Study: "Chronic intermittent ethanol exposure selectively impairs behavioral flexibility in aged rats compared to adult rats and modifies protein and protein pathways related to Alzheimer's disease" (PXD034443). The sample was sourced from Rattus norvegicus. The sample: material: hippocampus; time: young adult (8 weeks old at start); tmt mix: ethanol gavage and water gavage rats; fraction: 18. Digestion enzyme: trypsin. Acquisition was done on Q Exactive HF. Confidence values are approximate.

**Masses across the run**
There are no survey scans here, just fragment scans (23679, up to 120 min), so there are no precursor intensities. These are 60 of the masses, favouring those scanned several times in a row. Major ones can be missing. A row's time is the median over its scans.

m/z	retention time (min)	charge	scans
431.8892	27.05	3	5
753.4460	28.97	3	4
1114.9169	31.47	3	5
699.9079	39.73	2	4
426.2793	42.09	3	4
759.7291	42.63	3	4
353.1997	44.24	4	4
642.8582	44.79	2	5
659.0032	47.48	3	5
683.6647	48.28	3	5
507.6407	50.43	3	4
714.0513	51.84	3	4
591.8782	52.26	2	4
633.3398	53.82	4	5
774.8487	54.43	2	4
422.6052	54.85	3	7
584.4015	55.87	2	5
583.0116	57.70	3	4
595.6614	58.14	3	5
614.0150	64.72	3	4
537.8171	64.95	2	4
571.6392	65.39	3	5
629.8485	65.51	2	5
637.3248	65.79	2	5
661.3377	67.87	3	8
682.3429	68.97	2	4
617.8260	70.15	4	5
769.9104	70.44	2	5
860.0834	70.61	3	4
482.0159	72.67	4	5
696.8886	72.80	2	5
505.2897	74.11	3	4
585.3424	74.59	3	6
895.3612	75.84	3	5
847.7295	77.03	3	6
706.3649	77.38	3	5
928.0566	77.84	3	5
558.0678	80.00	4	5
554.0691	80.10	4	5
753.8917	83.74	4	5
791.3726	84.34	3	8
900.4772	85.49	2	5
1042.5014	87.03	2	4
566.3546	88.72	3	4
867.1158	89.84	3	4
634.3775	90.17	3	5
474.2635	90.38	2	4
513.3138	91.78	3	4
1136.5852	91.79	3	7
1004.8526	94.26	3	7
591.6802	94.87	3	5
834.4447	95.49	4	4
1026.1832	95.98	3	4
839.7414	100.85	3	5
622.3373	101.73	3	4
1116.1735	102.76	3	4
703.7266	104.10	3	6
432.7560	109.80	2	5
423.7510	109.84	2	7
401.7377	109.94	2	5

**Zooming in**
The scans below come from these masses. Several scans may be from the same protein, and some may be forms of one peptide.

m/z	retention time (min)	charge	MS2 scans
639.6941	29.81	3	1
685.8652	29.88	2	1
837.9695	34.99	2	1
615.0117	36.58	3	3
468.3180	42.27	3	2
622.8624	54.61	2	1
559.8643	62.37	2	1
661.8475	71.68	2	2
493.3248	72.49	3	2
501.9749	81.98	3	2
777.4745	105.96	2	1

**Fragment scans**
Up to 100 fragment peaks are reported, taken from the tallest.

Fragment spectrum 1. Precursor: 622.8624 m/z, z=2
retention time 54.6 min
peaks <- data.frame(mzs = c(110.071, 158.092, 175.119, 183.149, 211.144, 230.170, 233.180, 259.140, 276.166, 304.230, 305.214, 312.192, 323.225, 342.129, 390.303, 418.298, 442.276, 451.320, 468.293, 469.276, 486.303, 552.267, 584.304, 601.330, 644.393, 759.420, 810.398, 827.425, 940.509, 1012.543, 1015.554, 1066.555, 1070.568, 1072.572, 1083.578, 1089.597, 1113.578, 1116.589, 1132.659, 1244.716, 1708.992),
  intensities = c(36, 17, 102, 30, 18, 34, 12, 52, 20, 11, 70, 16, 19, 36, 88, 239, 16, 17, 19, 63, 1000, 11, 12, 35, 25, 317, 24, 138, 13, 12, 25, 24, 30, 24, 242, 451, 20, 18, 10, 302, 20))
Possible identities: {"[TMTpro]-LPEDPITR": "99%"}
Protein: Large ribosomal subunit protein bL9m (Mrpl9, Q641X9)
What each peak is: 486.30: y4+, 759.42: b4+, 1244.72: p+, 418.30: b1+, 827.43: y7+, 175.12: y1+, 390.30: a1+, 305.21: tag ion, 469.28: y4-NH3+, 259.14: y2-NH3+, 342.13: internal PED, 601.33: y5+, 183.15: internal PI-CO, 644.39: b3+, 810.40: y7-NH3+, 276.17: y2+, 468.29: y4-H2O+, 211.14: internal PI, 158.09: y1-NH3+, 312.19: internal PIT, 584.30: y5-NH3+, 552.27: internal PEDPI

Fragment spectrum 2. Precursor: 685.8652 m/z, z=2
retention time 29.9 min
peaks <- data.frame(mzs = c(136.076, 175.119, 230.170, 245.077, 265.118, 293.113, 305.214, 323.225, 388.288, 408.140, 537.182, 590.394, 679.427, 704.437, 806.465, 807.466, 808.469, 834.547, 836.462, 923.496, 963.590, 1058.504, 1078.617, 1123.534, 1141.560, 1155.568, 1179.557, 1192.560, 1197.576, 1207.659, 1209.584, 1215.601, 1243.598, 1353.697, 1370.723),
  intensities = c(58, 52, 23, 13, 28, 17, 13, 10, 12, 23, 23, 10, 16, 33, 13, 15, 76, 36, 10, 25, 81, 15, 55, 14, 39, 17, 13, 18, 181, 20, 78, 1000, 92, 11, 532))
Possible identities: {"YEDEINK[TMTpro]R": "99%"}
Protein: Keratin, type II cytoskeletal 1 (KRT1, P04264, Homo sapiens) (or a close relative), a common contaminant
What each peak is: 1370.72: p+, 963.59: y5+, 136.08: imm Y, 1078.62: y6+, 175.12: y1+, 834.55: y4+, 704.44: y3-NH3+, 265.12: a2+, 537.18: b4+, 408.14: b3+, 1207.66: y7+, 293.11: b2+, 305.21: tag ion, 590.39: y2-NH3+

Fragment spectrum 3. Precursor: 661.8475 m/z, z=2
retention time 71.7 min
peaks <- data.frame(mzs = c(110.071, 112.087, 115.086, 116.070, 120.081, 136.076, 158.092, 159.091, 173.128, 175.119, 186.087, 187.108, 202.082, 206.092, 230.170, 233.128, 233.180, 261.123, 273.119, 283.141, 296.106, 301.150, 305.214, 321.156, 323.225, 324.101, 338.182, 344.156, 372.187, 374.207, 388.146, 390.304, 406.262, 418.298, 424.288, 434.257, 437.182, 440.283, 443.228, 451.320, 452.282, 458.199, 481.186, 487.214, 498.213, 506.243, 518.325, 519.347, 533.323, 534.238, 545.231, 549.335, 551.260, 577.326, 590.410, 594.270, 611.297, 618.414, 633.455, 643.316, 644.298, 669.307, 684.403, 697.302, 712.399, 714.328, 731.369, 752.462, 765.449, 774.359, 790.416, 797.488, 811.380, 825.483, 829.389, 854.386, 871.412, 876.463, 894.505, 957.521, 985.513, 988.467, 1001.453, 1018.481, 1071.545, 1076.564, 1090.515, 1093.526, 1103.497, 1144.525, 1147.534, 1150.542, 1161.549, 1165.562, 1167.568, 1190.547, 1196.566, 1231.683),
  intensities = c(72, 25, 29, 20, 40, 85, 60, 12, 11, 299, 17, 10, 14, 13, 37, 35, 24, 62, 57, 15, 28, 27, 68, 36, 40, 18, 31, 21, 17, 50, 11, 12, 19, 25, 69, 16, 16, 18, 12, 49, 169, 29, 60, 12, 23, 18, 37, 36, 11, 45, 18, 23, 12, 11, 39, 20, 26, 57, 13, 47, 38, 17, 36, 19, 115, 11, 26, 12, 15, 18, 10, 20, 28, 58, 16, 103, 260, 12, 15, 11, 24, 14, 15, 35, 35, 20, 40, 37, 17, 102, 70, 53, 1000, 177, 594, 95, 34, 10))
Possible identities: {"[TMTpro]-FPYLC[Carbamidomethyl]YR": "99%"}
Protein: Sodium- and chloride-dependent glycine transporter 1 (Slc6a9, P28572)
What each peak is: 175.12: y1+, 871.41: y6+, 452.28: b1+, 712.40: b3+, 854.39: y6-NH3+, 136.08: imm Y, 424.29: a1+, 305.21: tag ion, 158.09: y1-NH3+, 481.19: y3-NH3+, 825.48: b4+, 374.21: internal PYL, 534.24: internal PYLC[Carbamidomethyl], 120.08: imm F, 684.40: a3+, 321.16: y2-NH3+, 338.18: y2+, 611.30: y4+, 112.09: imm R-NH3, 985.51: b5+, 498.21: y3+, 549.34: b2+, 594.27: y4-NH3+, 797.49: a4+, 697.30: internal PYLC[Carbamidomethyl]Y, 774.36: y5+, 437.18: internal YLC[Carbamidomethyl], 957.52: a5+

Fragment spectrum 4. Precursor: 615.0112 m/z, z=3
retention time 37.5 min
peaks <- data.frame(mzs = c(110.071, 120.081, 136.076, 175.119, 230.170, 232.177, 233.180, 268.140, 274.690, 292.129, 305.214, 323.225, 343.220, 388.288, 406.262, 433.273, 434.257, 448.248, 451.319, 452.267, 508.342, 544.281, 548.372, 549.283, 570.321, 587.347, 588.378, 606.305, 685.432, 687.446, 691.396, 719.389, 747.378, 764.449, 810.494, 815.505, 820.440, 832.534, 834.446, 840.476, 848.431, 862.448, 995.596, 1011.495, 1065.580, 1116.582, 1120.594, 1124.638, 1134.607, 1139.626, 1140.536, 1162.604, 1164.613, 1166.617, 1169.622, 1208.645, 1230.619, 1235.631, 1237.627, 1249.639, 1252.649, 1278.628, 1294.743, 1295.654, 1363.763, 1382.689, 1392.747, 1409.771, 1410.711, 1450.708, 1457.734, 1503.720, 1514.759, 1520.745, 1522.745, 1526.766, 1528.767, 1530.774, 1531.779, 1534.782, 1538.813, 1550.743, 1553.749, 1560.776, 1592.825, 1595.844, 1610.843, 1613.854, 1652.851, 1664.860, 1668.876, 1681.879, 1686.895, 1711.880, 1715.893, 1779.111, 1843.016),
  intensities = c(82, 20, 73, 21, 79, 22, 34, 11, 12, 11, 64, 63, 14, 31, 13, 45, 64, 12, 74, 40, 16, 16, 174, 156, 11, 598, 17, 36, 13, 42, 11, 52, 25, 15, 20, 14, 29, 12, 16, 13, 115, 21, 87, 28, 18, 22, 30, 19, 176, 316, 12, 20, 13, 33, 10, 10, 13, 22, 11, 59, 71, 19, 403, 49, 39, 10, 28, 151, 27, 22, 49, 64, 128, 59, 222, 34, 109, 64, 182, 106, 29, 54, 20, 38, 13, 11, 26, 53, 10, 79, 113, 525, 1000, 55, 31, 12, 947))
Possible identities: {"[TMTpro]-EN[Deamidated]GLEYQRPK[TMTpro]": "99%"}
Protein: Junctophilin (Jph3, D3ZWH2)
What each peak is: 1843.02: p+, 1294.74: y8+, 548.37: y2+, 549.28: b2+, 1409.77: y9+, 848.43: b5+, 995.60: y5+, 451.32: y1+, 136.08: imm Y, 434.26: b1+, 305.21: tag ion, 719.39: b4+, 1295.65: b8+, 687.45: y3-NH3+, 606.31: b3+, 820.44: a5+, 1392.75: y9-NH3+, 1011.50: b6+, 1278.63: b8-NH3+, 1124.64: y6+, 815.51: y4-NH3+, 406.26: a1+, 274.69: y2++, 832.53: y4+, 691.40: a4+

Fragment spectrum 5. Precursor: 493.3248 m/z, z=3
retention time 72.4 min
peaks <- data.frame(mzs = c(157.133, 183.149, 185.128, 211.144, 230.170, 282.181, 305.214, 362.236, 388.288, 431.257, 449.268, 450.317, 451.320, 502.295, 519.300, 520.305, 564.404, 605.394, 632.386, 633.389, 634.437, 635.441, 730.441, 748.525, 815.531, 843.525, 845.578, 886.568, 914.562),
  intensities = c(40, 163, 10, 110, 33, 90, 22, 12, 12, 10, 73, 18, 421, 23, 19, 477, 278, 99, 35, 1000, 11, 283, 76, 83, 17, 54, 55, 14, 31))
Possible identities: {"[TMTpro]-GSALPLAIK[TMTpro]": "99%"}
Protein: Plexin-A4 (Plxna4, D3ZES7)
What each peak is: 633.39: b4+, 520.31: b3+, 451.32: y1+, 635.44: y3+, 564.40: y2+, 183.15: internal LP-CO, 211.14: internal LP, 605.39: a4+, 282.18: internal ALP, 748.53: y4+, 730.44: b5+, 449.27: b2+, 845.58: y5+, 843.53: b6+, 157.13: internal AL-CO, 914.56: b7+, 502.30: b3-H2O+, 305.21: tag ion, 815.53: a6+, 886.57: a7+, 362.24: b1+, 185.13: internal AL, 431.26: b2-H2O+

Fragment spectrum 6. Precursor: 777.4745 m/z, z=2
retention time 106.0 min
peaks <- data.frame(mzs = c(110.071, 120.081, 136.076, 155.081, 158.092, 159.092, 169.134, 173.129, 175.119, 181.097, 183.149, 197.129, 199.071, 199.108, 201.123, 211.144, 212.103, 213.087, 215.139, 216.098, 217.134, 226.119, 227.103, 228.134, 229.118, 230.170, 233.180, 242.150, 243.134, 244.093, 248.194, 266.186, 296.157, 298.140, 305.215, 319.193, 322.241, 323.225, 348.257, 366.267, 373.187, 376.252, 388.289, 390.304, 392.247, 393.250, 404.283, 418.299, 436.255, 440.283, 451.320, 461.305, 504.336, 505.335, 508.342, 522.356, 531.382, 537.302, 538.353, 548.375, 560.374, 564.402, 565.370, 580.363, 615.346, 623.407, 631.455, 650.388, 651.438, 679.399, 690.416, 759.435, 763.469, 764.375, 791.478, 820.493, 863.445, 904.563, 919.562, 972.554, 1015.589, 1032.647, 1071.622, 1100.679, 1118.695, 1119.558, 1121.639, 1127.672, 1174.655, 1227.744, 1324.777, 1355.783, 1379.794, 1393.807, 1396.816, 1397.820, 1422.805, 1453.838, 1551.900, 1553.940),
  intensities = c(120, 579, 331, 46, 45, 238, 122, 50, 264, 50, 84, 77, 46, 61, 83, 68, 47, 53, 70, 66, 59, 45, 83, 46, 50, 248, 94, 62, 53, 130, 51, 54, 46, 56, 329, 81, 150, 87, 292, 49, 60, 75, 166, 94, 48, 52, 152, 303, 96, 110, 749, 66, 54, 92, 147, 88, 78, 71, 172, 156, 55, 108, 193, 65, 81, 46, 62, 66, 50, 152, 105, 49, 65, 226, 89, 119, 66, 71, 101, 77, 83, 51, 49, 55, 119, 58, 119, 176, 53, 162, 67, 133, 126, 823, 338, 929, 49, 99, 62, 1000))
Possible identities: {"[TMTpro]-MTIIGVILSFR": "90%"}
Protein: Nck-associated protein 1 (Nckap1, P55161)
What each peak is: 1553.94: p+, 120.08: imm F, 305.22: tag ion, 175.12: y1+, 1118.70: y10+, 820.49: b5+, 919.56: b6+, 436.26: b1+, 791.48: y7+, 537.30: b2+, 904.56: y8+, 650.39: b3+, 763.47: b4+, 1100.68: y10-H2O+, 1032.65: b7+, 158.09: y1-NH3+

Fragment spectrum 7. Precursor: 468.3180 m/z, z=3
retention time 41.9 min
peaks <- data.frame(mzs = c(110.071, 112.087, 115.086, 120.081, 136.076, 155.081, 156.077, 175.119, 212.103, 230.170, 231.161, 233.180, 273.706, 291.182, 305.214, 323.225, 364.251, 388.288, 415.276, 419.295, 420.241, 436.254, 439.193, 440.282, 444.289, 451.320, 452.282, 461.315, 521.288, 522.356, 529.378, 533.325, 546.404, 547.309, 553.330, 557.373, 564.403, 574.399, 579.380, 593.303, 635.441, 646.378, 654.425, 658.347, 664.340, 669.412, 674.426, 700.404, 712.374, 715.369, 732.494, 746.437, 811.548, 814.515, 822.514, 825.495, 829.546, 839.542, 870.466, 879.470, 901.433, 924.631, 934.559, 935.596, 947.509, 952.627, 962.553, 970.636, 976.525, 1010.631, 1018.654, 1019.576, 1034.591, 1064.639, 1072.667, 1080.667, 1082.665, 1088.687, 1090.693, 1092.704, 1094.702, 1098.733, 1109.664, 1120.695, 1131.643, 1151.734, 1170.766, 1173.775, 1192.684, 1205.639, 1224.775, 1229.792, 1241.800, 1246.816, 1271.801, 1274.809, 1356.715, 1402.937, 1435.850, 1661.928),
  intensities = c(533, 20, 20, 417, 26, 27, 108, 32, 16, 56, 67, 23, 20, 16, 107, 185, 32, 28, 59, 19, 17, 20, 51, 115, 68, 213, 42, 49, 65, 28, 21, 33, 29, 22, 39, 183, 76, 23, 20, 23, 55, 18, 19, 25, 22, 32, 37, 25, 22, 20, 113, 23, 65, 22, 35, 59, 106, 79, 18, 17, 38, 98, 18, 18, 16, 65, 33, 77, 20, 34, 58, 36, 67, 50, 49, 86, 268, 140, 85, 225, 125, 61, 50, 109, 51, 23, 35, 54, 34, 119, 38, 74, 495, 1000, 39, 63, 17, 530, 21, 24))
Possible identities: {"[TMTpro]-RIPPAIK[TMTpro]": "90%"}
Protein: COP9 signalosome complex subunit 8 (Cops8, Q6P4Z9)
What each peak is: 1402.94: p+, 451.32: y1+, 557.37: b2-NH3+, 732.49: y4+, 305.21: tag ion, 829.55: y5+, 924.63: a6+, 839.54: b5+, 564.40: y2+, 231.16: b1++, 952.63: b6+, 811.55: a5+, 415.28: y5++, 635.44: y3+, 461.32: b1+, 822.51: b5-NH3+, 546.40: a2+, 574.40: b2+, 112.09: imm R-NH3, 654.43: b3-NH3+, 935.60: b6-NH3+

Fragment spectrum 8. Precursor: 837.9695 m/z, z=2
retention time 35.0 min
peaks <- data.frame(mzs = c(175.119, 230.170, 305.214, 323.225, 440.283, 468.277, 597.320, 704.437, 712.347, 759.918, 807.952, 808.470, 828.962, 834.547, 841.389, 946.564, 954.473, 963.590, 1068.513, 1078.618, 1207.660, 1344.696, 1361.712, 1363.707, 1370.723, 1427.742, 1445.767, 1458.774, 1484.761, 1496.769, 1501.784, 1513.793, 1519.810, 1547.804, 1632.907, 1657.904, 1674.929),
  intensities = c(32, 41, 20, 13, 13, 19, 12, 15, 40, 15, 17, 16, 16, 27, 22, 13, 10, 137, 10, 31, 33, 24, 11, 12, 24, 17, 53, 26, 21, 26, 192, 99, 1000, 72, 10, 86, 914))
Relative to scan 2, this peptide measures about 304.21 Da heavier. Shared peaks include scan 2's y1+, y4+, y5+, y6+ and y7+. Shifted by that mass: that scan's b2+ to 597.32, b3+ to 712.35, b4+ to 841.39.
Possible identities: {"[TMTpro]-YEDEINK[TMTpro]R": "90%"}
Protein: Keratin, type II cytoskeletal 1 (KRT1, P04264, Homo sapiens) (or a close relative), a common contaminant
What each peak is: 1674.93: p+, 963.59: y5+, 712.35: b3+, 1207.66: y7+, 175.12: y1+, 1078.62: y6+, 834.55: y4+, 841.39: b4+, 305.21: tag ion, 468.28: b1+, 828.96: p-H2O++, 704.44: y3-NH3+, 946.56: y5-NH3+, 440.28: a1+, 597.32: b2+, 954.47: b5+, 1068.51: b6+

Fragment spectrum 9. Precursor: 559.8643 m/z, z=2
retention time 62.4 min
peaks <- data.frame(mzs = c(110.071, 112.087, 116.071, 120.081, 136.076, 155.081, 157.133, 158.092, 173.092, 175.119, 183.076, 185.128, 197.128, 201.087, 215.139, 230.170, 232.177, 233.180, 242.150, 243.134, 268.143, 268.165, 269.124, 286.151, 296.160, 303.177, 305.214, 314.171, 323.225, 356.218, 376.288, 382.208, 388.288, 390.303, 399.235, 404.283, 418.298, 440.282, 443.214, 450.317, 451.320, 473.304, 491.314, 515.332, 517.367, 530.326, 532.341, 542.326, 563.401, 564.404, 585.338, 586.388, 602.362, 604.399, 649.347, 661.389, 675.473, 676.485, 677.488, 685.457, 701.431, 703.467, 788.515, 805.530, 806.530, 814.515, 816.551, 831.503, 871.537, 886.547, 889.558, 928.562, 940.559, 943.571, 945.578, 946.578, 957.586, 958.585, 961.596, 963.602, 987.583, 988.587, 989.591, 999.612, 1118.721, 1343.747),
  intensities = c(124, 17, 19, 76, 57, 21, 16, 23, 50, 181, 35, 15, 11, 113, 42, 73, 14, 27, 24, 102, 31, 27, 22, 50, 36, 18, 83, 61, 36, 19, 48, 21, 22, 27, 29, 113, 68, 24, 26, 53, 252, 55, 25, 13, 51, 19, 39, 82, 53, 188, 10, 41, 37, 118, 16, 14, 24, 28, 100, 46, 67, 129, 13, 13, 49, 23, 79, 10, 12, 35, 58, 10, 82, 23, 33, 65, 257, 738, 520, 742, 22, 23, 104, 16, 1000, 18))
Possible identities: {"[TMTpro]-LVSVLQR": "90%"}
Protein: Ectopic P-granules 5 autophagy tethering factor (Epg5, A0A0G2JZ84)
What each peak is: 1118.72: p+, 175.12: y1+, 703.47: b4+, 604.40: b3+, 305.21: tag ion, 816.55: b5+, 418.30: b1+, 701.43: y6+, 517.37: b2+, 286.15: y2-NH3+, 685.46: b4-H2O+, 586.39: b3-H2O+, 602.36: y5+, 399.24: y3-NH3+, 390.30: a1+, 675.47: a4+, 158.09: y1-NH3+, 303.18: y2+, 112.09: imm R-NH3, 515.33: y4+, 585.34: y5-NH3+

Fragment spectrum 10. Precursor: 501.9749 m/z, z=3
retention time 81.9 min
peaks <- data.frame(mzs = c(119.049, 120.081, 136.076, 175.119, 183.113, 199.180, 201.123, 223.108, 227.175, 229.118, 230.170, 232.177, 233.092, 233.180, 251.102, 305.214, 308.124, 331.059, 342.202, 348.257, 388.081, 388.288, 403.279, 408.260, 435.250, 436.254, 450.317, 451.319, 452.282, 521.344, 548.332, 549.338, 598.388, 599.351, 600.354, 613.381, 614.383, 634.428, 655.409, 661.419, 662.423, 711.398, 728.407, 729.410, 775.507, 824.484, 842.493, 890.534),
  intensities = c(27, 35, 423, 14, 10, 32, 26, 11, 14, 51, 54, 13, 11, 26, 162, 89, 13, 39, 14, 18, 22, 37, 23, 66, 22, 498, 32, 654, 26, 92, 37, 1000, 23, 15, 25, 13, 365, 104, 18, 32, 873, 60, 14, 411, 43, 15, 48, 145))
Possible identities: {"[TMTpro]-MLLIDYK[TMTpro]": "99%"}
Protein: Plexin-A4 (Plxna4, D3ZES7)
What each peak is: 549.34: b2+, 662.42: b3+, 451.32: y1+, 436.25: b1+, 136.08: imm Y, 729.41: y3+, 614.38: y2+, 890.53: b5+, 634.43: a3+, 521.34: a2+, 305.21: tag ion, 408.26: a1+, 711.40: y3-H2O+, 229.12: internal ID, 842.49: y4+, 775.51: b4+, 199.18: internal LL-CO, 201.12: internal ID-CO, 824.48: y4-H2O+, 342.20: internal LID, 227.18: internal LL

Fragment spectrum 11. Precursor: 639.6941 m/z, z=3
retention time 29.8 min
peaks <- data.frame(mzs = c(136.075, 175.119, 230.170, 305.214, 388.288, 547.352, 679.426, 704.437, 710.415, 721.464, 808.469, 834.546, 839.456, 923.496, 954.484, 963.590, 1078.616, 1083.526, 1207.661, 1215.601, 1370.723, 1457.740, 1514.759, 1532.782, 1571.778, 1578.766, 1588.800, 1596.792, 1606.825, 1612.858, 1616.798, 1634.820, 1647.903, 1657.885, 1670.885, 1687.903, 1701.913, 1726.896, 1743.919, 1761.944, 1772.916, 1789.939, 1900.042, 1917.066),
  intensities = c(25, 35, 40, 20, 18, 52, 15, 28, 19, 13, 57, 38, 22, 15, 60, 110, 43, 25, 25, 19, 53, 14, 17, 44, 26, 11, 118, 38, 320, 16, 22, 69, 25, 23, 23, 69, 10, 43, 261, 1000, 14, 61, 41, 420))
Compared with scan 8, this peptide measures about 242.14 Da heavier. Shared peaks include scan 8's y1+, y4+, y5+, y6+ and y7+. Moved by the same mass: scan 8's b1+ to 710.42 (b3+ here), b2+ to 839.46 (b4+ here), b3+ to 954.48 (b5+ here), b4+ to 1083.53 (b6+ here).
Possible identities: {"NK[TMTpro]YEDEINK[TMTpro]R": "99%"}
Protein: Keratin, type II cytoskeletal 1 (KRT1, P04264, Homo sapiens) (or a close relative), a common contaminant
What each peak is: 1917.07: p+, 963.59: y5+, 954.48: b5+, 1370.72: y8+, 547.35: b2+, 1078.62: y6+, 834.55: y4+, 175.12: y1+, 704.44: y3-NH3+, 1207.66: y7+, 1083.53: b6+, 136.08: imm Y, 839.46: b4+, 305.21: tag ion, 710.42: b3+, 721.46: y3+

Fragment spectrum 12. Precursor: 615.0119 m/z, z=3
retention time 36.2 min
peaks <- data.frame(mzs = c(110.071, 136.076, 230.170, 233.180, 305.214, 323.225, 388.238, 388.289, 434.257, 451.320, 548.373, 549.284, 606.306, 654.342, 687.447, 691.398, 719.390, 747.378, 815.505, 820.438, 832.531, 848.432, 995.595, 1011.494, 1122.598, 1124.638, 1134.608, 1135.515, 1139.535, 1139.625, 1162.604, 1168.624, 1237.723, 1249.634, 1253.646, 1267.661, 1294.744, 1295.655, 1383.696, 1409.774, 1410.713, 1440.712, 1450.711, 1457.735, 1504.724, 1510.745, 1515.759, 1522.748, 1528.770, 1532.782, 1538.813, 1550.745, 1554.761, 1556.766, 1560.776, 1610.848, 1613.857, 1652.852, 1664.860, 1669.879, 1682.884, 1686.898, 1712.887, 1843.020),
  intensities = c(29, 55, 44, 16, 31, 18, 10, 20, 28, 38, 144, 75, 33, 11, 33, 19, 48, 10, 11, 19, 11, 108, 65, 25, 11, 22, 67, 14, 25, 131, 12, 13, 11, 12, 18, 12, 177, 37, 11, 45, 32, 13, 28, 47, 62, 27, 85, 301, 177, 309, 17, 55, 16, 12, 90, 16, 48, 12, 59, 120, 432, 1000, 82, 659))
Same precursor as scan 4. Recurring here: scan 4's b8+, y1+, y2+, y4+, y5+, y6+, y8+ and y9+.
Possible identities: {"[TMTpro]-EN[Deamidated]GLEYQRPK[TMTpro]": "99%"}
Protein: Junctophilin (Jph3, D3ZWH2)
What each peak is: 1843.02: p+, 1294.74: y8+, 548.37: y2+, 848.43: b5+, 549.28: b2+, 995.60: y5+, 136.08: imm Y, 719.39: b4+, 1409.77: y9+, 451.32: y1+, 1295.66: b8+, 606.31: b3+, 687.45: y3-NH3+, 305.21: tag ion, 434.26: b1+, 1011.49: b6+, 1124.64: y6+, 820.44: a5+, 691.40: a4+, 1267.66: a8+, 815.51: y4-NH3+, 832.53: y4+, 1237.72: y7+

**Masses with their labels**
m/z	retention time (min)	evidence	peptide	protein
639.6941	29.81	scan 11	NK[TMTpro]YEDEINK[TMTpro]R	KRT1 of Homo sapiens (or a close relative), a contaminant
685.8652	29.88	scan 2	YEDEINK[TMTpro]R	KRT1 of Homo sapiens (or a close relative), a contaminant
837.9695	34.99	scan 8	[TMTpro]-YEDEINK[TMTpro]R	KRT1 of Homo sapiens (or a close relative), a contaminant
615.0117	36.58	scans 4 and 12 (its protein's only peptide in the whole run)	[TMTpro]-EN[Deamidated]GLEYQRPK[TMTpro]	Jph3 (rests on one peptide)
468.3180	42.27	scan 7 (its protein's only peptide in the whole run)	[TMTpro]-RIPPAIK[TMTpro]	Cops8 (rests on one peptide)
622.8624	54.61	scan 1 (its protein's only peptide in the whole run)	[TMTpro]-LPEDPITR	Mrpl9 (rests on one peptide)
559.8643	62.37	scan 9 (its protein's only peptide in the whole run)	[TMTpro]-LVSVLQR	Epg5 (rests on one peptide)
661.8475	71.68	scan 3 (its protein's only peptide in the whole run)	[TMTpro]-FPYLC[Carbamidomethyl]YR	Slc6a9 (rests on one peptide)
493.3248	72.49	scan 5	[TMTpro]-GSALPLAIK[TMTpro]	Plxna4
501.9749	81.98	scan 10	[TMTpro]-MLLIDYK[TMTpro]	Plxna4
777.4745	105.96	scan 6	[TMTpro]-MTIIGVILSFR	Nckap1

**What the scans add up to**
- Scans 2, 8 and 11: 2 peptides of Keratin, type II cytoskeletal 1 (KRT1, P04264, Homo sapiens), a common contaminant. These scans cover residues 268-277 of its 644 residues. Each could also come from a close relative.
- Scans 5 and 10: 2 peptides of Plexin-A4 (Plxna4, D3ZES7). These scans cover residues 116-122 and 1705-1713 of its 1893 residues.